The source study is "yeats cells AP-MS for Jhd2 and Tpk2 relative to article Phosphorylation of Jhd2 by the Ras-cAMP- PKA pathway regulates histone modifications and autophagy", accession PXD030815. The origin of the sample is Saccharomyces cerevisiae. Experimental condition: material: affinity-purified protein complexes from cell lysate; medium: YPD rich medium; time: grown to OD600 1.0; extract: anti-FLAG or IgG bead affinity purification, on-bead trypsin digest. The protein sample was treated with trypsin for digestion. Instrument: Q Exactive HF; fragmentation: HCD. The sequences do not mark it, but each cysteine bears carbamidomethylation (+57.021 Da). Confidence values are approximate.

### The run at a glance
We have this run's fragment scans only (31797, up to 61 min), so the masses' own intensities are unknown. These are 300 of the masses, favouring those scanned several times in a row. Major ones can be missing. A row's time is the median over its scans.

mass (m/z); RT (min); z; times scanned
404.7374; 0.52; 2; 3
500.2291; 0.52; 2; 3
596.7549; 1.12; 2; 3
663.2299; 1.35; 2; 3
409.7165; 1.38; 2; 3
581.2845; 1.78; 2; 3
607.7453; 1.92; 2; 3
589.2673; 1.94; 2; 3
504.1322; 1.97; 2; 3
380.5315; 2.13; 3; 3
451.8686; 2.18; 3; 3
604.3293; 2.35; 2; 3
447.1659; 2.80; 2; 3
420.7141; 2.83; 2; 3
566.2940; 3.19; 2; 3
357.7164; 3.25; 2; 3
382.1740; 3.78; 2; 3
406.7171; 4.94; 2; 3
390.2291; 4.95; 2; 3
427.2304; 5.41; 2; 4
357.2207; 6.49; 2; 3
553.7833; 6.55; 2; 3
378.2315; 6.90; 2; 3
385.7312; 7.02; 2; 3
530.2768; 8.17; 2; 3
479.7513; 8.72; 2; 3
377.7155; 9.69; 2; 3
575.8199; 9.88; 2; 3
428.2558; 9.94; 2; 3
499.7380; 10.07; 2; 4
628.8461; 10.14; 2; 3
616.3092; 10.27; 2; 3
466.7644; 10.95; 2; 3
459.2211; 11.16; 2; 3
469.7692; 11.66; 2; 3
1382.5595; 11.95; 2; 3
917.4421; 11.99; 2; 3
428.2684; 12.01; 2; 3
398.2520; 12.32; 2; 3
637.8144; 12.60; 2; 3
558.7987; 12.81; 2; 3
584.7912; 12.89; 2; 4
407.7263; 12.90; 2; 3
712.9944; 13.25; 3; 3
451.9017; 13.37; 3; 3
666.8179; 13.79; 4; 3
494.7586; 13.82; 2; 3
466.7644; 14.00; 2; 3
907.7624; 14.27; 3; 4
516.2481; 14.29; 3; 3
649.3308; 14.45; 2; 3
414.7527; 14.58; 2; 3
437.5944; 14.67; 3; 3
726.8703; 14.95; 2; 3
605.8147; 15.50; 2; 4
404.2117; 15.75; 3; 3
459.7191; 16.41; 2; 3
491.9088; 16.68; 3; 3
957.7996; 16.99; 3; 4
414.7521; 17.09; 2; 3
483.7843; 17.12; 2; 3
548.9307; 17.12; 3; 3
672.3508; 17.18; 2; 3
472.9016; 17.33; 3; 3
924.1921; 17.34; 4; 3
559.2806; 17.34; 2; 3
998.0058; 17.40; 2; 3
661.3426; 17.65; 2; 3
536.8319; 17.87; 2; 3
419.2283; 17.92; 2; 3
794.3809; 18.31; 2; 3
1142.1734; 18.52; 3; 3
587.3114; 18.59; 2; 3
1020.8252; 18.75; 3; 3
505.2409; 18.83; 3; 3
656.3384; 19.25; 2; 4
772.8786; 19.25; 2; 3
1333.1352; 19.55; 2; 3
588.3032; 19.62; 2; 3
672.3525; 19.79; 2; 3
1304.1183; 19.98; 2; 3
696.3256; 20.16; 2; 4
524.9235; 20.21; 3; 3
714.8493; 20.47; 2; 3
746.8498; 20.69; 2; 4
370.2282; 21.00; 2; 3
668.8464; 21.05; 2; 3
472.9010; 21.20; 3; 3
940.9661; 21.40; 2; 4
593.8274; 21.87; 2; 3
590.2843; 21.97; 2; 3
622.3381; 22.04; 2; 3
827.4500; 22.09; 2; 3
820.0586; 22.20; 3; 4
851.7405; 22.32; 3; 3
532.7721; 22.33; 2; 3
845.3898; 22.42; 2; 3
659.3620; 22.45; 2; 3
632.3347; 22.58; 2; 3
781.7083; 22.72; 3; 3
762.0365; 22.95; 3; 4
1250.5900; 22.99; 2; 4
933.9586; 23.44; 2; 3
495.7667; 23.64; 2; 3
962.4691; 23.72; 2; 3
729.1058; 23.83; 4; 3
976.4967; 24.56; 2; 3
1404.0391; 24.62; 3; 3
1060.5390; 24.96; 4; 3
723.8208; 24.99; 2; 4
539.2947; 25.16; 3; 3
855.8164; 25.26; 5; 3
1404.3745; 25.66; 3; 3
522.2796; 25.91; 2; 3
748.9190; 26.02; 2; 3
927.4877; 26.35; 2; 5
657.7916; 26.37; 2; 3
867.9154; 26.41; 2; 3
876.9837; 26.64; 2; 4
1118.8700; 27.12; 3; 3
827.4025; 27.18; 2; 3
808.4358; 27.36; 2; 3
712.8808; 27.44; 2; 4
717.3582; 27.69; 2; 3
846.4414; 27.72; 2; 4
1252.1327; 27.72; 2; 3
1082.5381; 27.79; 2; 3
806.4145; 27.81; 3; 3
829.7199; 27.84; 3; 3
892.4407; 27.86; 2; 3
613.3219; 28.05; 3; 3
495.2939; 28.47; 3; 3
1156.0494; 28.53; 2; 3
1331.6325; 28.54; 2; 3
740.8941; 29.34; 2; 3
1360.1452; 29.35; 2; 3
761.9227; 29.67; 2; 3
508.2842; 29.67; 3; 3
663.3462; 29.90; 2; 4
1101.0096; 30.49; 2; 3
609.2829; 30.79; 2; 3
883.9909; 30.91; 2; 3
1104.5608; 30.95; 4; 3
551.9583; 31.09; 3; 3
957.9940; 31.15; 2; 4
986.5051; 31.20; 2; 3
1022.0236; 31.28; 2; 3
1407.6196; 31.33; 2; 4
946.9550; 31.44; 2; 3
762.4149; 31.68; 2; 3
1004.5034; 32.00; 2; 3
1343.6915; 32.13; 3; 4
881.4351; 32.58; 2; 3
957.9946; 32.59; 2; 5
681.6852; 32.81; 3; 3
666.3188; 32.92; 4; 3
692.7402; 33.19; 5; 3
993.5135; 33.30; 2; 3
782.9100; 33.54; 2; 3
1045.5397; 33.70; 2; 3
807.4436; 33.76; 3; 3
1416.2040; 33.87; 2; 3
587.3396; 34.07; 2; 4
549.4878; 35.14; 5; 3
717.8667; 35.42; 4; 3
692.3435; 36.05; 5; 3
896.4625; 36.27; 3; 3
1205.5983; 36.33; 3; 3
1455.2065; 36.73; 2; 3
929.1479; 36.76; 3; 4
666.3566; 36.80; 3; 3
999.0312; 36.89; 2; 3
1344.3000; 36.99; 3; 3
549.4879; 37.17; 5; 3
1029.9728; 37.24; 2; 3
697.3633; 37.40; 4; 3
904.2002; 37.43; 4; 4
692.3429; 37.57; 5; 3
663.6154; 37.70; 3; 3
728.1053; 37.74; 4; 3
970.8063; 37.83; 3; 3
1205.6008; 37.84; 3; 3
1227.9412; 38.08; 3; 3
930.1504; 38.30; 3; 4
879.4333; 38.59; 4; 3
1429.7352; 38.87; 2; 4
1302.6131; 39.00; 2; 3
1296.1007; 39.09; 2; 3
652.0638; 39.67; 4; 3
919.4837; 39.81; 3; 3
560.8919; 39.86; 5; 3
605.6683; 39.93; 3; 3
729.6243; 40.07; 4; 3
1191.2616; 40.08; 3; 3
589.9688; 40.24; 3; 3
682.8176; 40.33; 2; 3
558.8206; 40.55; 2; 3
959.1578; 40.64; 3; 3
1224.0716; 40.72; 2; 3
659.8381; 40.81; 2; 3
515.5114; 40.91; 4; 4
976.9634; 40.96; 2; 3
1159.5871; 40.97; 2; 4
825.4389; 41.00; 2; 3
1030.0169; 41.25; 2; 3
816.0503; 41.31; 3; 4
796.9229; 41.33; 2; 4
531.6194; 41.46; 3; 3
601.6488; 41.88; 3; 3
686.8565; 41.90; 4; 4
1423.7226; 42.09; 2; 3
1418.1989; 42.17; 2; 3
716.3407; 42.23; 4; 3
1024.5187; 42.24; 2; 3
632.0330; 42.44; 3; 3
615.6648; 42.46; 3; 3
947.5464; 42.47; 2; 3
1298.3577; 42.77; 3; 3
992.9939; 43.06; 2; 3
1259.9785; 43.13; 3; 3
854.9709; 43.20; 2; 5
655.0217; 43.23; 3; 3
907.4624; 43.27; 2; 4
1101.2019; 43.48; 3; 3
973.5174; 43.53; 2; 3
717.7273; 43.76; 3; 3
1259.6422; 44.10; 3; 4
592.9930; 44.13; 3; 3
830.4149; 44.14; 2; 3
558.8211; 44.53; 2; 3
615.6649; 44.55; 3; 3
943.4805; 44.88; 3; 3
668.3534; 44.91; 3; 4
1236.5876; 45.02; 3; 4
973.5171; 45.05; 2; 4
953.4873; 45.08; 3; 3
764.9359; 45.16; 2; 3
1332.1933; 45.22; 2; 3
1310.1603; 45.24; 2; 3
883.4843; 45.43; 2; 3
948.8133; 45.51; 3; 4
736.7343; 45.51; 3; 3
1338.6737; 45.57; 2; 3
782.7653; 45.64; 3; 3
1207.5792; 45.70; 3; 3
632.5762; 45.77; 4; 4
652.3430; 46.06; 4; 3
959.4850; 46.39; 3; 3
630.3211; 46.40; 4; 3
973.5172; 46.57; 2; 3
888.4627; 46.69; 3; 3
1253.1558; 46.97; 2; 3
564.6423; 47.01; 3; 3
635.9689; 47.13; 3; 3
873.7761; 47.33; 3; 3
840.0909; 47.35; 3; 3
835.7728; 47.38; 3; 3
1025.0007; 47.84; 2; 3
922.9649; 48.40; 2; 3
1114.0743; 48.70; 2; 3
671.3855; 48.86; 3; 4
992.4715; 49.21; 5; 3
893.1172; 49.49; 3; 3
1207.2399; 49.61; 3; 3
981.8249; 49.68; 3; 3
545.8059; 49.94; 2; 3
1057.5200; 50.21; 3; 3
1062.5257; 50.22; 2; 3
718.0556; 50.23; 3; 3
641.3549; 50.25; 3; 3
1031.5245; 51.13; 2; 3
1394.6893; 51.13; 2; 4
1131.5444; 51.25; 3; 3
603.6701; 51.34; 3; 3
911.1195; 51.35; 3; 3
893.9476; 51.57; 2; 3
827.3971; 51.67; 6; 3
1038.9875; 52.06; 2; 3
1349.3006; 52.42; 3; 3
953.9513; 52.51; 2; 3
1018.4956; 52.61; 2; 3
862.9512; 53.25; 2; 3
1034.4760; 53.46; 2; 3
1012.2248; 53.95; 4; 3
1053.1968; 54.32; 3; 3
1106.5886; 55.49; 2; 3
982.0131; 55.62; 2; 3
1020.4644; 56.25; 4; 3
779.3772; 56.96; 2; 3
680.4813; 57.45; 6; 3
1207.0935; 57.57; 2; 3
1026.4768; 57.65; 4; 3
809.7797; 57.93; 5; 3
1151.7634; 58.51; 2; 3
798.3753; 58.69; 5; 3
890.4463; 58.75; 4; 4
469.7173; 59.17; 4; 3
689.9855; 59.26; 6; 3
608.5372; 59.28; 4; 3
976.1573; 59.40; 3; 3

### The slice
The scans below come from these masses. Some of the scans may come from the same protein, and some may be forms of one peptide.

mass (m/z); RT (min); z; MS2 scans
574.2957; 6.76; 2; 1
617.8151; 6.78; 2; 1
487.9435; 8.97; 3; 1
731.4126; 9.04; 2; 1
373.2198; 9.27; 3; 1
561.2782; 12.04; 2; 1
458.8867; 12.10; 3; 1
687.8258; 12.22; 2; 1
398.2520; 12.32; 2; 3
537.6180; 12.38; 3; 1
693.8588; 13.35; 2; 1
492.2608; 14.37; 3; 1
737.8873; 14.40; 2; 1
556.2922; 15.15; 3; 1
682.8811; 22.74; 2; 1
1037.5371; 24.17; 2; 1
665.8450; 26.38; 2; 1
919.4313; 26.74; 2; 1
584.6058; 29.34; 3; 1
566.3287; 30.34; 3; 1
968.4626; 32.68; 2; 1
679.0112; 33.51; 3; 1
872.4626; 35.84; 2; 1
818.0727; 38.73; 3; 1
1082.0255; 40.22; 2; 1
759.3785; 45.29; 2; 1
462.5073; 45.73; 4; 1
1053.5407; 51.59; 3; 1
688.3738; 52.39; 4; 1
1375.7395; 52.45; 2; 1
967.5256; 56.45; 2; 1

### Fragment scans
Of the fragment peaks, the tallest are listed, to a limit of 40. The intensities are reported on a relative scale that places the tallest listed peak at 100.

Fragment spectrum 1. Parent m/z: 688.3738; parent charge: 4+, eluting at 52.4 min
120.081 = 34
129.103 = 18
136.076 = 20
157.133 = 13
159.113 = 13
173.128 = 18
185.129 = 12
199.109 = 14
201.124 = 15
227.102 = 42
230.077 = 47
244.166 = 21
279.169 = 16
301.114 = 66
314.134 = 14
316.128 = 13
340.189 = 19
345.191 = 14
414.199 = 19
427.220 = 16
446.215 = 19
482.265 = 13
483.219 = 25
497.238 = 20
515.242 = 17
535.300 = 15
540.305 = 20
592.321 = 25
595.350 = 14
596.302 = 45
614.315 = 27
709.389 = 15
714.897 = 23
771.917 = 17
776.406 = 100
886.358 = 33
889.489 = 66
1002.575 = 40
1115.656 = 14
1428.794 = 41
Proposed peptide: NDAITVPEIAALNPDTLLISPGPGHPK
Conf.: very high, 99%
Protein: Multifunctional tryptophan biosynthesis protein (TRP3, P00937)
Labelled peaks:
* 129.10 = y(1)-H2O
* 157.13 = int. AI-CO
* 173.13 = int. TV-CO
* 185.13 = int. AI
* 199.11 = int. PE-CO
* 201.12 = int. TV
* 227.10 = int. PE
* 230.08 = b(2)
* 244.17 = y(2)
* 301.11 = b(3)
* 314.13 = int. PDT
* 340.19 = int. PEI
* 345.19 = y(7)++
* 414.20 = b(4)
* 427.22 = int. TVPE
* 446.22 = int. PGPGH
* 482.27 = int. PEIAA
* 497.24 = b(5)-H2O
* 515.24 = b(5)
* 535.30 = y(5)
* 540.31 = int. PDTLL
* 592.32 = y(6)
* 595.35 = int. PEIAAL
* 596.30 = b(6)-H2O
* 614.32 = b(6)
* 714.90 = y(14)++
* 771.92 = y(15)++
* 776.41 = y(8)
* 889.49 = y(9)
* 1002.58 = y(10)
* 1115.66 = y(11)
* 1428.79 = y(14)

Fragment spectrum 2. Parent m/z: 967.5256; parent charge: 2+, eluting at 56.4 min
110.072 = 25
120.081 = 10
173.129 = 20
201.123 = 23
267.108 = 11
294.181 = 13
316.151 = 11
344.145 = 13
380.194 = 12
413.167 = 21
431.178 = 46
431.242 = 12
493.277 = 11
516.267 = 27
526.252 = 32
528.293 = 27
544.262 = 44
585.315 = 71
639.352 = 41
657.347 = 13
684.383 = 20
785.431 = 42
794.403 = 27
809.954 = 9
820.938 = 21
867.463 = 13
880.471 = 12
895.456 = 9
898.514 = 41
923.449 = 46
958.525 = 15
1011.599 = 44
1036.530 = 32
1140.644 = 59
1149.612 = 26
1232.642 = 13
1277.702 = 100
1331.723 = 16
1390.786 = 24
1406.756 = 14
Proposed peptide: SIDDLIHEIITVGPHFK
Conf.: very high, 99%
Protein: Large ribosomal subunit protein uL30A (RPL7A, P05737) (or a close relative)
Labelled peaks:
* 110.07 = immonium H
* 120.08 = immonium F
* 173.13 = a(2)
* 201.12 = b(2)
* 267.11 = int. HE
* 294.18 = y(2)
* 316.15 = b(3)
* 344.15 = int. IDD
* 380.19 = int. IHE
* 413.17 = b(4)-H2O
* 431.18 = b(4)
* 431.24 = y(3)
* 493.28 = int. LIHE
* 516.27 = a(5)
* 526.25 = b(5)-H2O
* 528.29 = y(4)
* 544.26 = b(5)
* 585.32 = y(5)
* 639.35 = y(11)++
* 657.35 = b(6)
* 684.38 = y(6)
* 785.43 = y(7)
* 794.40 = b(7)
* 809.95 = y(14)++
* 820.94 = b(15)++
* 867.46 = y(15)++
* 895.46 = a(8)
* 898.51 = y(8)
* 923.45 = b(8)
* 958.53 = parent-H2O++
* 1011.60 = y(9)
* 1036.53 = b(9)
* 1140.64 = y(10)
* 1149.61 = b(10)
* 1232.64 = b(11)-H2O
* 1277.70 = y(11)
* 1331.72 = b(12)-H2O
* 1390.79 = y(12)
* 1406.76 = b(13)

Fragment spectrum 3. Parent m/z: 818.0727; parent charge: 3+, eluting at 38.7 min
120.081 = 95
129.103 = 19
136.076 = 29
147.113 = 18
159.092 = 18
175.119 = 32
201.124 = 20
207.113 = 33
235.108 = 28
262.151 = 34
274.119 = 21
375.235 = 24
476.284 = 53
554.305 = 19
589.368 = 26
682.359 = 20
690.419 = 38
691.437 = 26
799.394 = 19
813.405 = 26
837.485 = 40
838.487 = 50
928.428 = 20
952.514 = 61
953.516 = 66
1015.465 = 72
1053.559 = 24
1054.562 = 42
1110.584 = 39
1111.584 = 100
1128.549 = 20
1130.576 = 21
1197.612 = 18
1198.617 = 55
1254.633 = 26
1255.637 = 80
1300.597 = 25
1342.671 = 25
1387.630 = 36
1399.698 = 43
Proposed peptide: IPVGDNTVVGISGDISDMQHIER
Conf.: high, 90%
Protein: Proteasome subunit beta type-7 (PRE4, P30657)
Labelled peaks:
* 175.12 = y(1)
* 554.31 = y(4)
* 682.36 = y(5)
* 813.41 = y(6)
* 928.43 = y(7)
* 952.51 = b(10)
* 953.52 = b(10) M+1
* 1015.47 = y(8)
* 1128.55 = y(9)
* 1300.60 = y(11)
* 1387.63 = y(12)

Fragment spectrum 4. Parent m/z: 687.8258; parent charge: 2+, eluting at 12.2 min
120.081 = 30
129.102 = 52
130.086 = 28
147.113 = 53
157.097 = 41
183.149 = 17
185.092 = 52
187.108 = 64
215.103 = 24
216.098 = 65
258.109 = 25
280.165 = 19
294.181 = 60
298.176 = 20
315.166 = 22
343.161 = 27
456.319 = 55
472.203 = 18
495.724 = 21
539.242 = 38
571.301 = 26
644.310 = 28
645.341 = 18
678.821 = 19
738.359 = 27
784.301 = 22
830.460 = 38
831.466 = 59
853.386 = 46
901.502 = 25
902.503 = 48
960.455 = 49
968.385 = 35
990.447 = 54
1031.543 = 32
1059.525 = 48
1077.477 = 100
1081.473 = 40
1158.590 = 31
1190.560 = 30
Proposed peptide: SPISHDNCGIFK
Conf.: very high, 99%
Protein: Multifunctional tryptophan biosynthesis protein (TRP3, P00937)
Labelled peaks:
* 120.08 = immonium F
* 129.10 = y(1)-H2O
* 130.09 = y(1)-NH3
* 147.11 = y(1)
* 157.10 = a(2)
* 185.09 = b(2)
* 280.17 = b(3)-H2O
* 294.18 = y(2)
* 298.18 = b(3)
* 495.72 = y(8)++
* 539.24 = y(9)++
* 644.31 = y(11)++
* 678.82 = parent-H2O++
* 738.36 = y(6)
* 853.39 = y(7)
* 968.39 = b(9)
* 990.45 = y(8)
* 1077.48 = y(9)
* 1081.47 = b(10)
* 1190.56 = y(10)

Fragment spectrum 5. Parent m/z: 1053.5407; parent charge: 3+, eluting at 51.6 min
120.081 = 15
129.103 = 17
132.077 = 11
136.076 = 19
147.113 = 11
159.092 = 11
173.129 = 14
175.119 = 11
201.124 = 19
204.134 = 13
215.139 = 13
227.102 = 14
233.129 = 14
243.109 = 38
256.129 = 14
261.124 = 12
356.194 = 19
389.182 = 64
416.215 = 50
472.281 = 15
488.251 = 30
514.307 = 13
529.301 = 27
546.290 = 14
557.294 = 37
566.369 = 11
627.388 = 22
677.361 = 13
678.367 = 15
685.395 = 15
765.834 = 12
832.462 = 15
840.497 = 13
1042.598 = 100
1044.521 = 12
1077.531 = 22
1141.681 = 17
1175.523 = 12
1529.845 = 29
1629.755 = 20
Proposed peptide: NQLSTEEKDQLEDVPYQVPLFGVLPDGK
Conf.: high, 90%
Protein: Protein TMA108 (TMA108, P40462)
Labelled peaks:
* 120.08 = immonium F
* 129.10 = y(1)-H2O
* 136.08 = immonium Y
* 147.11 = y(1)
* 173.13 = int. LS-CO
* 201.12 = int. LS
* 204.13 = y(2)
* 233.13 = int. PY-CO
* 243.11 = b(2)
* 261.12 = int. PY
* 356.19 = b(3)
* 389.18 = int. PYQ
* 416.22 = y(4)
* 488.25 = int. VPYQ
* 514.31 = int. PLFGV
* 529.30 = y(5)
* 627.39 = int. PLFGVL
* 685.40 = y(7)
* 832.46 = y(8)
* 1042.60 = y(10)
* 1141.68 = y(11)
* 1529.85 = y(14)
* 1629.76 = b(14)

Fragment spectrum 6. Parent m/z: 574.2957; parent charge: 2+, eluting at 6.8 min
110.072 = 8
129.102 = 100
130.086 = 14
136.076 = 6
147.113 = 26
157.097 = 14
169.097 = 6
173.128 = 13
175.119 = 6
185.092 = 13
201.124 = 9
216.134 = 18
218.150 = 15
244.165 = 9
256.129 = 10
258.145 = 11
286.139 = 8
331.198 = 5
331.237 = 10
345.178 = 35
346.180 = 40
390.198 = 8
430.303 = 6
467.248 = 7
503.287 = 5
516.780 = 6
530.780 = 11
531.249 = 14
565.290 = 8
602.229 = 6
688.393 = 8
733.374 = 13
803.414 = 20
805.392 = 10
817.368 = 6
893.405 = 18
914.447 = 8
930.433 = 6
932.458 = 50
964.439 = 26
Proposed peptide: SKEDEEVLAK
Conf.: very high, 99%
Protein: ATP-dependent RNA helicase SUB2 (SUB2, Q07478)
Labelled peaks:
* 129.10 = y(1)-H2O
* 130.09 = y(1)-NH3
* 147.11 = y(1)
* 201.12 = y(2)-NH3
* 216.13 = b(2)
* 218.15 = y(2)
* 258.15 = int. KE
* 331.24 = y(3)
* 345.18 = b(3)
* 430.30 = y(4)
* 530.78 = y(9)++
* 565.29 = parent-H2O++
* 688.39 = y(6)
* 803.41 = y(7)
* 914.45 = y(8)-H2O
* 930.43 = b(8)
* 932.46 = y(8)

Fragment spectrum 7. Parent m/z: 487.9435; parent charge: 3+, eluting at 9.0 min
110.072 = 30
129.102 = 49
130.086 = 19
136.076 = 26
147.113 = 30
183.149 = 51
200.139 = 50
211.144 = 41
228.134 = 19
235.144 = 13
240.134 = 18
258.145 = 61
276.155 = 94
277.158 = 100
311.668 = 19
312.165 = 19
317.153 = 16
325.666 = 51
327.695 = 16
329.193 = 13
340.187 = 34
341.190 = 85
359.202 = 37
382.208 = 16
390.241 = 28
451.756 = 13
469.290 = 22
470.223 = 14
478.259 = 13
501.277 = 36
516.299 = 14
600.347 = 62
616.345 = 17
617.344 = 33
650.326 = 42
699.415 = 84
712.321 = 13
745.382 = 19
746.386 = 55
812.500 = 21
Proposed peptide: KDTAPHIVVATPGR
Conf.: high, 90%
Protein: ATP-dependent RNA helicase SUB2 (SUB2, Q07478)
Labelled peaks:
* 110.07 = immonium H
* 312.17 = y(3)-NH3
* 317.15 = b(6)-NH3++
* 325.67 = b(6)++
* 329.19 = y(3)
* 382.21 = b(7)++
* 501.28 = y(5)
* 600.35 = y(6)
* 650.33 = b(6)
* 699.42 = y(7)
* 746.39 = b(7)-NH3
* 812.50 = y(8)

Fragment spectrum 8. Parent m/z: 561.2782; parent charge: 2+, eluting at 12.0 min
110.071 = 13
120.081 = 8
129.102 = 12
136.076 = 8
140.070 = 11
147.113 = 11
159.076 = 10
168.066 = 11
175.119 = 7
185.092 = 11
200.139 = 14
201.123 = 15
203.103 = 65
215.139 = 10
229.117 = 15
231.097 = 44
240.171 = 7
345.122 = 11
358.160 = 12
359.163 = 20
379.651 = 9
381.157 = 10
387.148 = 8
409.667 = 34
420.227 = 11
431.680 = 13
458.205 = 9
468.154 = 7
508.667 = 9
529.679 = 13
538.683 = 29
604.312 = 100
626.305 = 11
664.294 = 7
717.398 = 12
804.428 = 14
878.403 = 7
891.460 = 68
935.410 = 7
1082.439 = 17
Proposed peptide: TESSLPSCLK
Conf.: very high, 99%
Protein: Multifunctional tryptophan biosynthesis protein (TRP3, P00937)
Labelled peaks:
* 129.10 = y(1)-H2O
* 147.11 = y(1)
* 185.09 = int. PS
* 201.12 = int. SL
* 203.10 = a(2)
* 231.10 = b(2)
* 345.12 = int. PSC
* 387.15 = b(4)-H2O
* 420.23 = y(3)
* 458.21 = int. LPSC
* 604.31 = y(5)
* 717.40 = y(6)
* 804.43 = y(7)
* 891.46 = y(8)

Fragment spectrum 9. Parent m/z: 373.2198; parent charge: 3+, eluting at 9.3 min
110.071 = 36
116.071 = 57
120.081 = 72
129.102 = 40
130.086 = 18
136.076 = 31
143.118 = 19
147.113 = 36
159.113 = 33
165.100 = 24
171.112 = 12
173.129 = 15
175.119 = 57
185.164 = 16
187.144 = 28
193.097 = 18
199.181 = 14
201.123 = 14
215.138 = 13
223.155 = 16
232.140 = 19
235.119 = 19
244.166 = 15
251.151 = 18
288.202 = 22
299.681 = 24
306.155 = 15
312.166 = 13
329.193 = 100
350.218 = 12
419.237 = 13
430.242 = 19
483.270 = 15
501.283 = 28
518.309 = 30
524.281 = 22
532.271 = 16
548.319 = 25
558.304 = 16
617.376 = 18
Compared with scan 7, the neutral mass is about 344.17 Da lighter. Shared peaks include that scan's y(3) and y(5). Shifted by that mass: scan 7's b(6) to 306.16 (b(3) here).
Proposed peptide: APHIVVATPGR
Conf.: very high, 99%
Protein: ATP-dependent RNA helicase SUB2 (SUB2, Q07478)
Labelled peaks:
* 110.07 = immonium H
* 165.10 = y(3)++
* 175.12 = y(1)
* 232.14 = y(2)
* 306.16 = b(3)
* 312.17 = y(3)-NH3
* 329.19 = y(3)
* 350.22 = int. HIV
* 419.24 = b(4)
* 430.24 = y(4)
* 483.27 = y(5)-H2O
* 501.28 = y(5)
* 518.31 = b(5)
* 617.38 = b(6)

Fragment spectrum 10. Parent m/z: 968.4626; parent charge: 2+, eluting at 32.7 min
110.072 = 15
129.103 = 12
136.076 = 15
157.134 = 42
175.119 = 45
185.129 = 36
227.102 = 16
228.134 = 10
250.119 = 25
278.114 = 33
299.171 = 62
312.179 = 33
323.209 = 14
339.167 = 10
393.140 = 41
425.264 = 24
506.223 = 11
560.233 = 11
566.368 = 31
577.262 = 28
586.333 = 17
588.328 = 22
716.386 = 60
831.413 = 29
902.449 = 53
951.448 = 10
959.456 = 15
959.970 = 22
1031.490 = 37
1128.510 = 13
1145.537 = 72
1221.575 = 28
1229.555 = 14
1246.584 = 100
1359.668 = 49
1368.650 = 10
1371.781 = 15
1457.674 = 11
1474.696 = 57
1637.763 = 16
Proposed peptide: AINYDLTNEADQYLHR
Conf.: very high, 99%
Protein: ATP-dependent RNA helicase SUB2 (SUB2, Q07478)
Labelled peaks:
* 110.07 = immonium H
* 136.08 = immonium Y
* 157.13 = a(2)
* 175.12 = y(1)
* 185.13 = b(2)
* 228.13 = int. IN
* 250.12 = int. NY-CO
* 278.11 = int. NY
* 299.17 = b(3)
* 312.18 = y(2)
* 393.14 = int. NYD
* 425.26 = y(3)
* 506.22 = int. INYD
* 560.23 = b(5)-NH3
* 577.26 = b(5)
* 588.33 = y(4)
* 716.39 = y(5)
* 831.41 = y(6)
* 902.45 = y(7)
* 959.46 = parent-H2O++
* 1031.49 = y(8)
* 1128.51 = y(9)-NH3
* 1145.54 = y(9)
* 1229.56 = y(10)-NH3
* 1246.58 = y(10)
* 1359.67 = y(11)
* 1457.67 = y(12)-NH3
* 1474.70 = y(12)
* 1637.76 = y(13)

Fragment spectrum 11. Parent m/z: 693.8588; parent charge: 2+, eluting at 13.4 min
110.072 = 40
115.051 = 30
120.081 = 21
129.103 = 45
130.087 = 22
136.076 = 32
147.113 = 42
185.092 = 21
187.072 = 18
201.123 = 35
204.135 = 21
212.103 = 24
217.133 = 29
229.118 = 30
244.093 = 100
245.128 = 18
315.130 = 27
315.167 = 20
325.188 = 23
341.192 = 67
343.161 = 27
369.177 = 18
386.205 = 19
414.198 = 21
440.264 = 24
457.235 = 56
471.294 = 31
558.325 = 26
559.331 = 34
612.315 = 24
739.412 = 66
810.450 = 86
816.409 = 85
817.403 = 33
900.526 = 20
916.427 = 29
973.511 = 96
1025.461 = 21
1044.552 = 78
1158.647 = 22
Proposed peptide: GGEVAYAGEIVHGK
Conf.: high, 90%
Protein: Multifunctional tryptophan biosynthesis protein (TRP3, P00937)
Labelled peaks:
* 110.07 = immonium H
* 115.05 = b(2)
* 129.10 = y(1)-H2O
* 130.09 = y(1)-NH3
* 136.08 = immonium Y
* 147.11 = y(1)
* 187.07 = int. GE
* 201.12 = int. EV-CO
* 204.14 = y(2)
* 229.12 = int. EV
* 244.09 = b(3)
* 315.17 = a(4)
* 341.19 = y(3)
* 343.16 = b(4)
* 386.21 = a(5)
* 414.20 = b(5)
* 440.26 = y(4)
* 739.41 = y(7)
* 810.45 = y(8)
* 973.51 = y(9)
* 1044.55 = y(10)

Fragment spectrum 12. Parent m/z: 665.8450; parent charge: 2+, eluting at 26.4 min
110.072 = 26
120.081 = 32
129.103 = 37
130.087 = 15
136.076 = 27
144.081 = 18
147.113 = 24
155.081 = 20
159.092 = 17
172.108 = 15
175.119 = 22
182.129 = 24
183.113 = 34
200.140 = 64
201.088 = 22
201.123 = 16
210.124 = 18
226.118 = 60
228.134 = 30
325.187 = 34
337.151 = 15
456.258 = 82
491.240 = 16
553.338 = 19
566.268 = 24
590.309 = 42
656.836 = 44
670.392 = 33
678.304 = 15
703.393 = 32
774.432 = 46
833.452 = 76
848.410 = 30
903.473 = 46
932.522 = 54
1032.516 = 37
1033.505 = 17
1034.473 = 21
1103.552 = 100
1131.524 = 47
Proposed peptide: QVAEEAIVNAMR
Conf.: very high, 99%
Protein: Proteasome subunit beta type-7 (PRE4, P30657)
Labelled peaks:
* 175.12 = y(1)
* 200.14 = a(2)
* 210.12 = b(2)-H2O
* 228.13 = b(2)
* 491.24 = y(4)
* 590.31 = y(5)
* 656.84 = parent-H2O++
* 703.39 = y(6)
* 774.43 = y(7)
* 903.47 = y(8)
* 1032.52 = y(9)
* 1103.55 = y(10)

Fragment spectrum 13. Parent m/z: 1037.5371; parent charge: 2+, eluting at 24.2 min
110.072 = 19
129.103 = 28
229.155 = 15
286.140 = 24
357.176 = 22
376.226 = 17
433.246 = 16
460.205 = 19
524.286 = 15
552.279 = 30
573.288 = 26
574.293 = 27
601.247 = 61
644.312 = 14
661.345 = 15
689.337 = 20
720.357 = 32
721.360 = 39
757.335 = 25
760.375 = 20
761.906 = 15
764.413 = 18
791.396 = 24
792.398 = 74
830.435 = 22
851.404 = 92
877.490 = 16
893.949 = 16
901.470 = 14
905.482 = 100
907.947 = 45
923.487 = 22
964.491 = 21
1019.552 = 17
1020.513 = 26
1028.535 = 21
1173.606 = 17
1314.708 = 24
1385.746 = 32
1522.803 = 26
Proposed peptide: LDSVHHAGGSIVHEFDIIK
Conf.: very high, 99%
Protein: Protease B inhibitor 2 (PBI2, P0CT04)
Labelled peaks:
* 110.07 = immonium H
* 129.10 = y(1)-H2O
* 524.29 = a(5)
* 552.28 = b(5)
* 661.35 = a(6)
* 689.34 = b(6)
* 720.36 = b(14)++
* 760.38 = b(7)
* 761.91 = y(14)++
* 830.44 = y(15)++
* 851.40 = b(16)++
* 907.95 = b(17)++
* 923.49 = y(17)++
* 964.49 = b(18)++
* 1028.54 = parent-H2O++
* 1173.61 = b(12)
* 1314.71 = y(12)
* 1385.75 = y(13)
* 1522.80 = y(14)

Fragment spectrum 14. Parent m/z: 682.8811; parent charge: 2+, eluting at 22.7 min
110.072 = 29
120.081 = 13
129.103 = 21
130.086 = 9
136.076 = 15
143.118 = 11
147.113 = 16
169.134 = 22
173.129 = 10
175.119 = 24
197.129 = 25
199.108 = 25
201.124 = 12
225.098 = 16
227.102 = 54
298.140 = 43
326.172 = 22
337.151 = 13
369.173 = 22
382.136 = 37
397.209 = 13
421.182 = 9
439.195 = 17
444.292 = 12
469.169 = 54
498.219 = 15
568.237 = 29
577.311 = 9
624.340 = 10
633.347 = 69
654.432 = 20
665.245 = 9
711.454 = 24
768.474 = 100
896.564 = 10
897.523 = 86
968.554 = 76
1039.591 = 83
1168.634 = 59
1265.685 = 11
Proposed peptide: VPEAAEGGPIGLVR
Conf.: very high, 99%
Protein: Dihydroxy-acid dehydratase, mitochondrial (ILV3, P39522)
Labelled peaks:
* 169.13 = a(2)
* 175.12 = y(1)
* 197.13 = b(2)
* 199.11 = int. PE-CO
* 227.10 = int. PE
* 298.14 = int. PEA
* 326.17 = b(3)
* 397.21 = b(4)
* 444.29 = y(4)
* 498.22 = int. PEAAE
* 624.34 = y(13)-H2O++
* 633.35 = y(13)++
* 654.43 = y(6)
* 711.45 = y(7)
* 768.47 = y(8)
* 897.52 = y(9)
* 968.55 = y(10)
* 1039.59 = y(11)
* 1168.63 = y(12)
* 1265.69 = y(13)

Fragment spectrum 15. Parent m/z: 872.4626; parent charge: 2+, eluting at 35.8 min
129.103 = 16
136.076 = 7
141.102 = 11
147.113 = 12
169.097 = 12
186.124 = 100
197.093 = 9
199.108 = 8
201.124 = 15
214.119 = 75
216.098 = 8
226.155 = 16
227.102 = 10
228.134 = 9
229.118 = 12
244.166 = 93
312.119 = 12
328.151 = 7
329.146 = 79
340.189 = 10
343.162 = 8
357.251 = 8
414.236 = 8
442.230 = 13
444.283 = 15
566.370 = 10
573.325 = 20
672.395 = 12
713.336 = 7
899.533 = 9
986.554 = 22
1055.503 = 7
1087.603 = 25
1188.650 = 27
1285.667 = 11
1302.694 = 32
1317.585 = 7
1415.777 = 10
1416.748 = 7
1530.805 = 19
Proposed peptide: NVDLNTTSNLVESIPK
Conf.: very high, 99%
Protein: Multifunctional tryptophan biosynthesis protein (TRP3, P00937)
Labelled peaks:
* 129.10 = y(1)-H2O
* 147.11 = y(1)
* 186.12 = a(2)
* 197.09 = b(2)-NH3
* 201.12 = int. SI
* 214.12 = b(2)
* 216.10 = int. NT
* 226.16 = y(2)-H2O
* 228.13 = int. LN
* 229.12 = int. DL
* 244.17 = y(2)
* 312.12 = b(3)-NH3
* 329.15 = b(3)
* 343.16 = int. DLN
* 357.25 = y(3)
* 414.24 = a(4)
* 442.23 = b(4)
* 444.28 = y(4)
* 573.33 = y(5)
* 672.40 = y(6)
* 986.55 = y(9)
* 1055.50 = b(10)-NH3
* 1087.60 = y(10)
* 1188.65 = y(11)
* 1285.67 = y(12)-NH3
* 1302.69 = y(12)
* 1415.78 = y(13)
* 1530.81 = y(14)

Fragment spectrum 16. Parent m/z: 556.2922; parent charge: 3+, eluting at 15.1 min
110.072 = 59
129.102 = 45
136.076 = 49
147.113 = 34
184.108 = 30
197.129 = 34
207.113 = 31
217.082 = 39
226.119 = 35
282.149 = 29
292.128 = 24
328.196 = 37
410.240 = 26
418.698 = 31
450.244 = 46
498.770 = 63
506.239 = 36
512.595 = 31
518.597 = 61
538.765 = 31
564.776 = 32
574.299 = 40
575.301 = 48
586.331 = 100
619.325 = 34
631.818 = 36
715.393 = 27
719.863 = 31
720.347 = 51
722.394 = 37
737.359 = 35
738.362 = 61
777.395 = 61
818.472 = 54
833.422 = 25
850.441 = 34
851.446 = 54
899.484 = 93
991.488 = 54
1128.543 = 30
Proposed peptide: IPQSIHGTDVLCQAK
Conf.: very high, 99%
Protein: ATP-dependent RNA helicase SUB2 (SUB2, Q07478)
Labelled peaks:
* 110.07 = immonium H
* 129.10 = y(1)-H2O
* 147.11 = y(1)
* 328.20 = y(3)-H2O
* 506.24 = y(4)
* 518.60 = y(14)+++
* 564.78 = y(10)++
* 619.33 = y(5)
* 715.39 = b(7)-H2O
* 719.86 = y(13)-H2O++
* 720.35 = y(13)-NH3++
* 777.40 = y(14)++
* 833.42 = y(7)
* 991.49 = y(9)
* 1128.54 = y(10)

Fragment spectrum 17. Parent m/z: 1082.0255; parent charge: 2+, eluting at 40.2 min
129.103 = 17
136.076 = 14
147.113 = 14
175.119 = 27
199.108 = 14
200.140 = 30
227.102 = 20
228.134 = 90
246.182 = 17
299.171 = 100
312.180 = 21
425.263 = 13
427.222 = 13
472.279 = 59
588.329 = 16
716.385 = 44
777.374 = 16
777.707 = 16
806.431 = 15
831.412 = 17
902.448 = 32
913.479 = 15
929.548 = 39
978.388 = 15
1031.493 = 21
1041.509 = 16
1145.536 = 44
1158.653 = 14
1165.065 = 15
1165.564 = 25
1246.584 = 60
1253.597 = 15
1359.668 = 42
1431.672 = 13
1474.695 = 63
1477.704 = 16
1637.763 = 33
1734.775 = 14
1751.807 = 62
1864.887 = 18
Relative to scan 10, the neutral mass is about 227.13 Da heavier. Shared peaks include that scan's y(6), y(7), y(8), y(9), y(10), y(11), y(12) and y(13).
Proposed peptide: NLAINYDLTNEADQYLHR
Conf.: very high, 99%
Protein: ATP-dependent RNA helicase SUB2 (SUB2, Q07478)
Labelled peaks:
* 136.08 = immonium Y
* 175.12 = y(1)
* 200.14 = a(2)
* 228.13 = b(2)
* 299.17 = b(3)
* 312.18 = y(2)
* 425.26 = y(3)
* 588.33 = y(4)
* 716.39 = y(5)
* 831.41 = y(6)
* 902.45 = y(7)
* 1031.49 = y(8)
* 1145.54 = y(9)
* 1246.58 = y(10)
* 1359.67 = y(11)
* 1474.70 = y(12)
* 1637.76 = y(13)
* 1734.78 = y(14)-NH3
* 1751.81 = y(14)
* 1864.89 = y(15)

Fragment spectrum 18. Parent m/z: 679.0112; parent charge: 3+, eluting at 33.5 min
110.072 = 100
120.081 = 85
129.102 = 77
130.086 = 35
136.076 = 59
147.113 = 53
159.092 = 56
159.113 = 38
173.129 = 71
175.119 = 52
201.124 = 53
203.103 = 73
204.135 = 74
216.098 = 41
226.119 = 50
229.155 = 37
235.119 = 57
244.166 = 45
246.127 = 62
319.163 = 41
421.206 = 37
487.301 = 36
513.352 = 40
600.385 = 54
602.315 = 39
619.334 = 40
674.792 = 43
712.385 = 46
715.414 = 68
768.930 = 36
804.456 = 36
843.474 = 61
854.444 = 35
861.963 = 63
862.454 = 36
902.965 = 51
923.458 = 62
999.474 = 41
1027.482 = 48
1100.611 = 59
Proposed peptide: TEPHWFHGSLQDLVNVR
Conf.: very high, 99%
Protein: Multifunctional tryptophan biosynthesis protein (TRP3, P00937)
Labelled peaks:
* 110.07 = immonium H
* 120.08 = immonium F
* 159.09 = immonium W
* 175.12 = y(1)
* 203.10 = a(2)
* 487.30 = y(4)
* 600.39 = y(5)
* 602.32 = y(15)+++
* 619.33 = y(11)++
* 715.41 = y(6)
* 843.47 = y(7)
* 854.44 = y(14)++
* 902.97 = y(15)++
* 1100.61 = y(10)

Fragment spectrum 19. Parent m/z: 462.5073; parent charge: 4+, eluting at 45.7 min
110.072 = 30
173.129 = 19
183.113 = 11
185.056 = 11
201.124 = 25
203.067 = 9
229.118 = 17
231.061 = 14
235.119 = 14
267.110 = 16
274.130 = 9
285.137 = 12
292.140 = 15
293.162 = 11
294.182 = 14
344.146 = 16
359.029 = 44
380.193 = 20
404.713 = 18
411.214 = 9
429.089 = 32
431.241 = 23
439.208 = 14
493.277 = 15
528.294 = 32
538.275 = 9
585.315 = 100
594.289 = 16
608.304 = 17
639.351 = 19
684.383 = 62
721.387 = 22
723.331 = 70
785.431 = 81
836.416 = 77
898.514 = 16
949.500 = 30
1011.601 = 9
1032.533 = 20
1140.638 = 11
Against scan 2, this peptide measures about 87.04 Da lighter. Recurring here: that scan's y(4), y(5), y(6), y(7), y(8), y(9), y(10) and y(11)++. Moved by the same mass: scan 2's b(3) to 229.12 (b(2) here), b(4) to 344.15 (b(3) here), b(8) to 836.42 (b(7) here), b(9) to 949.50 (b(8) here).
Proposed peptide: IDDLIHEIITVGPHFK
Conf.: very high, 99%
Protein: Large ribosomal subunit protein uL30A (RPL7A, P05737) (or a close relative)
Labelled peaks:
* 110.07 = immonium H
* 201.12 = a(2)
* 203.07 = int. DD-CO
* 229.12 = b(2)
* 231.06 = int. DD
* 235.12 = int. PH
* 267.11 = int. HE
* 285.14 = int. HF
* 292.14 = int. GPH
* 293.16 = y(5)++
* 294.18 = y(2)
* 344.15 = b(3)
* 380.19 = int. IHE
* 431.24 = y(3)
* 439.21 = int. GPHF
* 493.28 = int. LIHE
* 528.29 = y(4)
* 585.32 = y(5)
* 639.35 = y(11)++
* 684.38 = y(6)
* 785.43 = y(7)
* 836.42 = b(7)
* 898.51 = y(8)
* 949.50 = b(8)
* 1011.60 = y(9)
* 1140.64 = y(10)

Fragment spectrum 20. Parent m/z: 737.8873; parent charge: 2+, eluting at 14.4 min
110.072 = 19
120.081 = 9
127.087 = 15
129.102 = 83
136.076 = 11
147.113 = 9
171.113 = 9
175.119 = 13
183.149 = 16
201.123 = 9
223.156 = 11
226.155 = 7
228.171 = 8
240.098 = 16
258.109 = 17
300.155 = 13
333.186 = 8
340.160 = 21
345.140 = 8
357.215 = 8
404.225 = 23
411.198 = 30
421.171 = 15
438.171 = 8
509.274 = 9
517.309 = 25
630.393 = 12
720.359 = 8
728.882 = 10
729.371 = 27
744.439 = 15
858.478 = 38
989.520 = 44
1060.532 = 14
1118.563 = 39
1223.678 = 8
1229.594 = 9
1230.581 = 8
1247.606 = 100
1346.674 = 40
Proposed peptide: KVEEMNNIIAASR
Conf.: very high, 99%
Protein: Large ribosomal subunit protein eL36B (RPL36B, O14455) (or a close relative)
Labelled peaks:
* 175.12 = y(1)
* 228.17 = b(2)
* 333.19 = y(3)
* 357.22 = b(3)
* 404.23 = y(4)
* 517.31 = y(5)
* 630.39 = y(6)
* 728.88 = parent-H2O++
* 729.37 = parent-NH3++
* 744.44 = y(7)
* 858.48 = y(8)
* 989.52 = y(9)
* 1118.56 = y(10)
* 1229.59 = y(11)-H2O
* 1230.58 = y(11)-NH3
* 1247.61 = y(11)
* 1346.67 = y(12)

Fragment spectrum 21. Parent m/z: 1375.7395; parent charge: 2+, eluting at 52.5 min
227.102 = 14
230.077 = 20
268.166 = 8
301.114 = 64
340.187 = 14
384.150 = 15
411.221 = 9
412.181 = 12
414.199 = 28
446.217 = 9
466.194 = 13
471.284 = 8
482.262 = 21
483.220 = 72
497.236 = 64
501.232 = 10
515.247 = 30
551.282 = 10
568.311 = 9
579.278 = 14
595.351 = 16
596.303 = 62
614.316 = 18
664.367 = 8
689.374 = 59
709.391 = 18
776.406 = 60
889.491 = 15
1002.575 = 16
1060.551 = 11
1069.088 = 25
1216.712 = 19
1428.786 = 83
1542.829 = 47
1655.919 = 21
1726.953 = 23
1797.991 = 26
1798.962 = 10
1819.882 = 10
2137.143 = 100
The same neutral mass as scan 1, at another charge and at about the same time. The peaks in common include that scan's b(3), b(4), b(5), b(6), y(8), y(9), y(10) and y(14).
Proposed peptide: NDAITVPEIAALNPDTLLISPGPGHPK
Conf.: very high, 99%
Protein: Multifunctional tryptophan biosynthesis protein (TRP3, P00937)
Labelled peaks:
* 227.10 = int. PE
* 230.08 = b(2)
* 301.11 = b(3)
* 340.19 = int. PEI
* 411.22 = int. PEIA
* 414.20 = b(4)
* 446.22 = int. PGPGH
* 482.26 = int. PEIAA
* 497.24 = b(5)-H2O
* 515.25 = b(5)
* 596.30 = b(6)-H2O
* 614.32 = b(6)
* 689.37 = y(7)
* 776.41 = y(8)
* 889.49 = y(9)
* 1002.58 = y(10)
* 1069.09 = y(21)++
* 1216.71 = y(12)
* 1428.79 = y(14)
* 1542.83 = y(15)
* 1655.92 = y(16)
* 1726.95 = y(17)
* 1797.99 = y(18)

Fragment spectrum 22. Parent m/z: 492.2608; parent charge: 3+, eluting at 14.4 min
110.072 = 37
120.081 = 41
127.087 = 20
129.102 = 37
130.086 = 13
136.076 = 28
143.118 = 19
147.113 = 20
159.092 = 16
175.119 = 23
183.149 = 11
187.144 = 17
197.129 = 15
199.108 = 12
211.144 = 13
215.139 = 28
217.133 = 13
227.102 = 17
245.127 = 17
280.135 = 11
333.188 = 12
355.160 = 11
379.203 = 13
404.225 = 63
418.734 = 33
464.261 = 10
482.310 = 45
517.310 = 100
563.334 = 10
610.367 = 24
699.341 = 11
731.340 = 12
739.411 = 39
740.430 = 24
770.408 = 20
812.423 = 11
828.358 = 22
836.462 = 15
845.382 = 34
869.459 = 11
The same neutral mass as scan 20, at another charge and at about the same time. Shared peaks include scan 20's y(1), y(3), y(4) and y(5).
Proposed peptide: KVEEMNNIIAASR
Conf.: very high, 99%
Protein: Large ribosomal subunit protein eL36B (RPL36B, O14455) (or a close relative)
Labelled peaks:
* 175.12 = y(1)
* 211.14 = b(2)-NH3
* 245.13 = y(2)-NH3
* 333.19 = y(3)
* 404.23 = y(4)
* 517.31 = y(5)
* 731.34 = b(6)
* 828.36 = b(7)-NH3
* 845.38 = b(7)

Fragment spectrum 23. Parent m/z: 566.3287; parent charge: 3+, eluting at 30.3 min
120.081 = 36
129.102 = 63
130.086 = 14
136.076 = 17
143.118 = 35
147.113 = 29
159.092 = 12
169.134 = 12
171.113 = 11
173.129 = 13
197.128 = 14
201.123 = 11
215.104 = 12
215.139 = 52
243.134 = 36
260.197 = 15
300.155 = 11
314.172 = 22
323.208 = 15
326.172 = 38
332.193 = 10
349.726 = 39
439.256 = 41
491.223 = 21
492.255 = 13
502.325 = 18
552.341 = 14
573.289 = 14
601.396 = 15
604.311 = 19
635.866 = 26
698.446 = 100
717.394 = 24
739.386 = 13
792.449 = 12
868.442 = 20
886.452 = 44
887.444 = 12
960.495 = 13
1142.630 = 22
Proposed peptide: IEAIKDESLPVEIIK
Conf.: very high, 99%
Protein: Carnitine O-acetyltransferase, mitochondrial (CAT2, P32796)
Labelled peaks:
* 129.10 = y(1)-H2O
* 130.09 = y(1)-NH3
* 147.11 = y(1)
* 169.13 = int. PV-CO
* 173.13 = int. SL-CO
* 197.13 = int. PV
* 201.12 = int. SL
* 215.14 = a(2)
* 243.13 = b(2)
* 260.20 = y(2)
* 314.17 = b(3)
* 326.17 = int. PVE
* 349.73 = y(6)++
* 439.26 = int. LPVE
* 502.33 = y(4)
* 552.34 = int. PVEII
* 601.40 = y(5)
* 635.87 = y(11)++
* 698.45 = y(6)
* 792.45 = y(14)++
* 868.44 = b(8)-H2O
* 886.45 = b(8)
* 1142.63 = y(10)

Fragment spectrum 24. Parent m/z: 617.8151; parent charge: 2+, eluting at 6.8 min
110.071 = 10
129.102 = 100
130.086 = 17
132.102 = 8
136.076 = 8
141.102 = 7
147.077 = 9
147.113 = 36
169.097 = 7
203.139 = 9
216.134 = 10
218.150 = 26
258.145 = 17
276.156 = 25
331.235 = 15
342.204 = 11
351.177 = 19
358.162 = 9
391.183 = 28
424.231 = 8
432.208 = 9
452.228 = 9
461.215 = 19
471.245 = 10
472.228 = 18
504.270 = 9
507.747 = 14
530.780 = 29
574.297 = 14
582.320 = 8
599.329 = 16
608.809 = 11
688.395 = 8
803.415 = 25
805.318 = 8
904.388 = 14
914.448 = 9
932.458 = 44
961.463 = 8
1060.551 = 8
Relative to scan 6, the neutral mass is about 87.04 Da heavier. Shared peaks include that scan's y(1), y(2), y(3), y(6), y(7), y(8) and y(9)++. Shifted by that mass: that scan's b(3) to 432.21 (b(4) here).
Proposed peptide: SSKEDEEVLAK
Conf.: high, 90%
Protein: ATP-dependent RNA helicase SUB2 (SUB2, Q07478)
Labelled peaks:
* 129.10 = y(1)-H2O
* 130.09 = y(1)-NH3
* 147.08 = a(2)
* 147.11 = y(1)
* 216.13 = int. SK
* 218.15 = y(2)
* 258.15 = int. KE
* 331.24 = y(3)
* 342.20 = int. EVL
* 358.16 = int. EEV
* 432.21 = b(4)
* 471.25 = int. EEVL
* 530.78 = y(9)++
* 574.30 = y(10)++
* 608.81 = parent-H2O++
* 688.40 = y(6)
* 803.42 = y(7)
* 805.32 = b(7)
* 904.39 = b(8)
* 914.45 = y(8)-H2O
* 932.46 = y(8)
* 1060.55 = y(9)

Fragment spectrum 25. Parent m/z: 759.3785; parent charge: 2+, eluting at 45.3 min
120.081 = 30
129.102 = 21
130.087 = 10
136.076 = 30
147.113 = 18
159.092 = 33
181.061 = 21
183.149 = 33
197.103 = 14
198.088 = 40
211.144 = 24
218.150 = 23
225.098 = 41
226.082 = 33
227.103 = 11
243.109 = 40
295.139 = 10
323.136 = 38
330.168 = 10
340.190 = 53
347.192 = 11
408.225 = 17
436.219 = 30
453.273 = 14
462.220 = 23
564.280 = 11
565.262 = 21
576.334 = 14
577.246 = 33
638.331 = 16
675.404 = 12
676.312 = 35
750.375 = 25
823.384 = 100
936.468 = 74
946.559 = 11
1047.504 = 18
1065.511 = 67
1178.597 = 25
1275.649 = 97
Proposed peptide: QNPLEIFVDDEAK
Conf.: very high, 99%
Protein: ATP-dependent RNA helicase SUB2 (SUB2, Q07478)
Labelled peaks:
* 120.08 = immonium F
* 129.10 = y(1)-H2O
* 130.09 = y(1)-NH3
* 147.11 = y(1)
* 183.15 = int. PL-CO
* 211.14 = int. PL
* 218.15 = y(2)
* 225.10 = b(2)-H2O
* 226.08 = b(2)-NH3
* 243.11 = b(2)
* 323.14 = b(3)-NH3
* 330.17 = y(3)-NH3
* 347.19 = y(3)
* 436.22 = b(4)-NH3
* 453.27 = int. PLEI
* 462.22 = y(4)
* 564.28 = b(5)-H2O
* 565.26 = b(5)-NH3
* 577.25 = y(5)
* 638.33 = y(11)++
* 676.31 = y(6)
* 750.38 = parent-H2O++
* 823.38 = y(7)
* 936.47 = y(8)
* 1047.50 = y(9)-H2O
* 1065.51 = y(9)
* 1178.60 = y(10)
* 1275.65 = y(11)

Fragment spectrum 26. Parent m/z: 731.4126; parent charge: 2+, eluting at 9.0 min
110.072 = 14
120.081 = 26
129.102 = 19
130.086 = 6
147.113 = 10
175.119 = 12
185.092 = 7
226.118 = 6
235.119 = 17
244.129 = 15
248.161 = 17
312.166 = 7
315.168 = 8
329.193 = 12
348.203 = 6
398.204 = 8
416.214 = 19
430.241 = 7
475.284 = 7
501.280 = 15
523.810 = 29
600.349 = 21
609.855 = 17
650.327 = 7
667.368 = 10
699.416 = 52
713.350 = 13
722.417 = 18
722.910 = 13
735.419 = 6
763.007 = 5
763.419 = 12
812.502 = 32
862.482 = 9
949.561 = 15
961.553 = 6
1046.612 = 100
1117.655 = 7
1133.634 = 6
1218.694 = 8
Same neutral mass as scan 7, in a different charge state and at about the same time. Shared peaks include scan 7's b(6), y(3), y(5), y(6), y(7) and y(8).
Proposed peptide: KDTAPHIVVATPGR
Conf.: very high, 99%
Protein: ATP-dependent RNA helicase SUB2 (SUB2, Q07478)
Labelled peaks:
* 110.07 = immonium H
* 175.12 = y(1)
* 226.12 = b(2)-H2O
* 235.12 = int. PH
* 244.13 = b(2)
* 312.17 = y(3)-NH3
* 329.19 = y(3)
* 348.20 = int. PHI
* 398.20 = b(4)-H2O
* 416.21 = b(4)
* 430.24 = y(4)
* 475.28 = y(9)++
* 501.28 = y(5)
* 523.81 = y(10)++
* 600.35 = y(6)
* 609.86 = y(12)++
* 650.33 = b(6)
* 667.37 = y(13)++
* 699.42 = y(7)
* 722.42 = parent-H2O++
* 722.91 = parent-NH3++
* 735.42 = a(7)
* 763.42 = b(7)
* 812.50 = y(8)
* 862.48 = b(8)
* 949.56 = y(9)
* 961.55 = b(9)
* 1046.61 = y(10)
* 1117.66 = y(11)
* 1133.63 = b(11)
* 1218.69 = y(12)

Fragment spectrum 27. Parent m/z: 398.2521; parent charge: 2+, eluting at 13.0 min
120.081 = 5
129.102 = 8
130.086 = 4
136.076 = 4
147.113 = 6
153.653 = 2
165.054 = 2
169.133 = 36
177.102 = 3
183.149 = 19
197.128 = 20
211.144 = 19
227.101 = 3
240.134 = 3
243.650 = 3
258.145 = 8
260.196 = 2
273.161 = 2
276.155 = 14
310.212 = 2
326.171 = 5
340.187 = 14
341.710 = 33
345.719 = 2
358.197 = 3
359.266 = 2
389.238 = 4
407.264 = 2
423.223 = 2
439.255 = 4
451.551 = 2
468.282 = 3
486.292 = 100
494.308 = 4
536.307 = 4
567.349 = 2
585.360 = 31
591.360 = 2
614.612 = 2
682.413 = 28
Proposed peptide: LPVPELK
Conf.: very high, 99%
Protein: Carnitine O-acetyltransferase, mitochondrial (CAT2, P32796)
Labelled peaks:
* 129.10 = y(1)-H2O
* 130.09 = y(1)-NH3
* 147.11 = y(1)
* 169.13 = int. PV-CO
* 183.15 = a(2)
* 197.13 = int. PV
* 211.14 = b(2)
* 227.10 = int. PE
* 243.65 = y(4)++
* 260.20 = y(2)
* 310.21 = b(3)
* 326.17 = int. VPE
* 340.19 = int. PEL
* 341.71 = y(6)++
* 389.24 = y(3)
* 407.26 = b(4)
* 423.22 = int. PVPE
* 439.26 = int. VPEL
* 468.28 = y(4)-H2O
* 486.29 = y(4)
* 536.31 = b(5)
* 567.35 = y(5)-H2O
* 585.36 = y(5)
* 682.41 = y(6)

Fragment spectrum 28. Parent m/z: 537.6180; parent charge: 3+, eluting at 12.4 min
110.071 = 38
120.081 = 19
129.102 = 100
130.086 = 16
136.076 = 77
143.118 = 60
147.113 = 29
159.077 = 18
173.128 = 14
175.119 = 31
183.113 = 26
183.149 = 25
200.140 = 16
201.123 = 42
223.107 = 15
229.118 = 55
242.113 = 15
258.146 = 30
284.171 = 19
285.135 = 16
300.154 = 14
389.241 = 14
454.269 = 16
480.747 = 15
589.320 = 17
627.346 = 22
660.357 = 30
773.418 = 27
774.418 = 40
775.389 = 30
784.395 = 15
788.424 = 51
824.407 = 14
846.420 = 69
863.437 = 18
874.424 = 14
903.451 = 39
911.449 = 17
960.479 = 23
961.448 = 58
Proposed peptide: KDPISQDSLETIHK
Conf.: high, 90%
Protein: Carnitine O-acetyltransferase, mitochondrial (CAT2, P32796)
Labelled peaks:
* 110.07 = immonium H
* 129.10 = y(1)-H2O
* 130.09 = y(1)-NH3
* 147.11 = y(1)
* 284.17 = y(2)
* 454.27 = b(4)
* 627.35 = y(5)

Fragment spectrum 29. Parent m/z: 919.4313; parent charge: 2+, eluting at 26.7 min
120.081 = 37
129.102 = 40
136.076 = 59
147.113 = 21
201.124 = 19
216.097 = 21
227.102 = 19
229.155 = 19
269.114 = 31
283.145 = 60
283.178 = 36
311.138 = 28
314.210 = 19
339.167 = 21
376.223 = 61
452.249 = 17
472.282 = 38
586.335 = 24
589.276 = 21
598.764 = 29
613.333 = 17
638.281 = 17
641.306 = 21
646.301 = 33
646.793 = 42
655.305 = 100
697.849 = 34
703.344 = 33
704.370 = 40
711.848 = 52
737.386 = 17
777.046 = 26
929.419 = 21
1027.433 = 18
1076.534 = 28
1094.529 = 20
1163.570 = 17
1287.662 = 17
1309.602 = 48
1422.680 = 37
Proposed peptide: LPGKPEDNQDTNIFYS
Conf.: moderate, 80%
Protein: Carnitine O-acetyltransferase, mitochondrial (CAT2, P32796), if the peptide is right
Labelled peaks:
* 120.08 = immonium F
* 136.08 = immonium Y
* 216.10 = int. TN
* 227.10 = int. PE
* 269.11 = y(2)
* 283.15 = int. FY-CO
* 283.18 = int. PGK
* 311.14 = int. FY
* 589.28 = b(11)-H2O++
* 646.30 = b(12)-H2O++
* 646.79 = b(12)-NH3++
* 655.31 = b(12)++
* 711.85 = b(13)++
* 737.39 = b(7)
* 1309.60 = b(12)
* 1422.68 = b(13)

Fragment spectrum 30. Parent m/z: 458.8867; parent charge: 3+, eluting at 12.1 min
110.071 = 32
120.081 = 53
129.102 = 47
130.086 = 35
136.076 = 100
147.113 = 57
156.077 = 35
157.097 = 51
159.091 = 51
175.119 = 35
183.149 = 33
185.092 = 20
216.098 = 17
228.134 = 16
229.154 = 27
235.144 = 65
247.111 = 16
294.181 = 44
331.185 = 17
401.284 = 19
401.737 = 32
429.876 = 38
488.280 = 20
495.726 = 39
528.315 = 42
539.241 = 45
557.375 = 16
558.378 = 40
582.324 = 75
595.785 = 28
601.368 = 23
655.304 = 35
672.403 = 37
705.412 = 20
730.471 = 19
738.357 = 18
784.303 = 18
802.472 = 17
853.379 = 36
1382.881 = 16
The same neutral mass as scan 4, at another charge and at about the same time. Recurring here: scan 4's b(2), y(1), y(2), y(6), y(7), y(8)++ and y(9)++.
Proposed peptide: SPISHDNCGIFK
Conf.: very high, 99%
Protein: Multifunctional tryptophan biosynthesis protein (TRP3, P00937)
Labelled peaks:
* 110.07 = immonium H
* 120.08 = immonium F
* 129.10 = y(1)-H2O
* 130.09 = y(1)-NH3
* 147.11 = y(1)
* 157.10 = a(2)
* 185.09 = b(2)
* 294.18 = y(2)
* 429.88 = y(11)+++
* 495.73 = y(8)++
* 539.24 = y(9)++
* 595.79 = y(10)++
* 738.36 = y(6)
* 853.38 = y(7)

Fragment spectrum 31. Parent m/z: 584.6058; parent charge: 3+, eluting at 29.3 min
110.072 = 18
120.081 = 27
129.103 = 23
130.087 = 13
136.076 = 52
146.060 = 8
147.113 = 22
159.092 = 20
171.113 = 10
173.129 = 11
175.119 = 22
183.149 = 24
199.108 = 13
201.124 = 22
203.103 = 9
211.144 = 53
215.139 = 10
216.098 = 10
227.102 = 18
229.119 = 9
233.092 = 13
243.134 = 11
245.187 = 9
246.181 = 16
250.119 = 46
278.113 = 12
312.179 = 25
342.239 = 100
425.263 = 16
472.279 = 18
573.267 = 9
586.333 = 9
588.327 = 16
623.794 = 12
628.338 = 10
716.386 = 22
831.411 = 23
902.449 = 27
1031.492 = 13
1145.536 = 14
Relative to scan 10, the neutral mass is about 184.12 Da lighter. Shared peaks include scan 10's y(2), y(3), y(4), y(5), y(6), y(7), y(8) and y(9).
Proposed peptide: NYDLTNEADQYLHR
Conf.: very high, 99%
Protein: ATP-dependent RNA helicase SUB2 (SUB2, Q07478)
Labelled peaks:
* 110.07 = immonium H
* 136.08 = immonium Y
* 175.12 = y(1)
* 201.12 = int. DL-CO
* 215.14 = int. LT
* 216.10 = int. TN
* 229.12 = int. DL
* 250.12 = a(2)
* 278.11 = b(2)
* 312.18 = y(2)
* 425.26 = y(3)
* 573.27 = y(9)++
* 588.33 = y(4)
* 623.79 = y(10)++
* 716.39 = y(5)
* 831.41 = y(6)
* 902.45 = y(7)
* 1031.49 = y(8)
* 1145.54 = y(9)

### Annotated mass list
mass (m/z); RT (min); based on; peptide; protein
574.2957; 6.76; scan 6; SKEDEEVLAK; SUB2
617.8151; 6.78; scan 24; SSKEDEEVLAK; SUB2
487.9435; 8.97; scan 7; KDTAPHIVVATPGR; SUB2
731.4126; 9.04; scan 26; KDTAPHIVVATPGR; SUB2
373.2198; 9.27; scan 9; APHIVVATPGR; SUB2
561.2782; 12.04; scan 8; TESSLPSCLK; TRP3
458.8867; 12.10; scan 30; SPISHDNCGIFK; TRP3
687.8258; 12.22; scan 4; SPISHDNCGIFK; TRP3
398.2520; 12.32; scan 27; LPVPELK; CAT2
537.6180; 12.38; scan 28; KDPISQDSLETIHK; CAT2
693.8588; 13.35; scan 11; GGEVAYAGEIVHGK; TRP3
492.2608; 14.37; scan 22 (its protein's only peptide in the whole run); KVEEMNNIIAASR; RPL36B (or a close relative) (rests on one peptide)
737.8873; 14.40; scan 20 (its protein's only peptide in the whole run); KVEEMNNIIAASR; RPL36B (or a close relative) (rests on one peptide)
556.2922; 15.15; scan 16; IPQSIHGTDVLCQAK; SUB2
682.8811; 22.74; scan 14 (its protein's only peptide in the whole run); VPEAAEGGPIGLVR; ILV3 (rests on one peptide)
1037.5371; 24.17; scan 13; LDSVHHAGGSIVHEFDIIK; PBI2
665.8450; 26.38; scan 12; QVAEEAIVNAMR; PRE4
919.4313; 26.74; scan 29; LPGKPEDNQDTNIFYS (uncertain); CAT2, if the peptide is right
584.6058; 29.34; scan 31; NYDLTNEADQYLHR; SUB2
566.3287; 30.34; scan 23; IEAIKDESLPVEIIK; CAT2
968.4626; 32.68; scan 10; AINYDLTNEADQYLHR; SUB2
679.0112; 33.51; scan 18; TEPHWFHGSLQDLVNVR; TRP3
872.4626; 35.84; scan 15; NVDLNTTSNLVESIPK; TRP3
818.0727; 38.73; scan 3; IPVGDNTVVGISGDISDMQHIER; PRE4
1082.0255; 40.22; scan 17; NLAINYDLTNEADQYLHR; SUB2
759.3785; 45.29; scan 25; QNPLEIFVDDEAK; SUB2
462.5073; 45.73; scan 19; IDDLIHEIITVGPHFK; RPL7A (or a close relative)
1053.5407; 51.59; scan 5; NQLSTEEKDQLEDVPYQVPLFGVLPDGK; TMA108
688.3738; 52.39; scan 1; NDAITVPEIAALNPDTLLISPGPGHPK; TRP3
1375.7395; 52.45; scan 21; NDAITVPEIAALNPDTLLISPGPGHPK; TRP3
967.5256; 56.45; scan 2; SIDDLIHEIITVGPHFK; RPL7A (or a close relative)

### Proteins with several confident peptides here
- Scans 1, 4, 8, 11, 15, 18, 21 and 30: 6 peptides of Multifunctional tryptophan biosynthesis protein (TRP3, P00937). These scans cover residues 43-69, 103-116, 118-129, 146-155, 309-325 and 421-436 of its 484 residues.
- Scans 2 and 19: 2 peptides of Large ribosomal subunit protein uL30A (RPL7A, P05737). These scans cover residues 180-196 of its 244 residues. Each could also come from a close relative.
- Scans 3 and 12: 2 peptides of Proteasome subunit beta type-7 (PRE4, P30657). These scans cover residues 76-98 and 204-215 of its 266 residues.
- Scans 6, 7, 9, 10, 16, 17, 24, 25, 26 and 31: 9 peptides of ATP-dependent RNA helicase SUB2 (SUB2, Q07478). These scans cover residues 93-107, 181-194, 263-275, 376-393 and 411-421 of its 446 residues.
- Scans 23, 27 and 28: 3 peptides of Carnitine O-acetyltransferase, mitochondrial (CAT2, P32796). These scans cover residues 77-83, 191-205 and 312-325 of its 670 residues. Scan 29 may belong here too.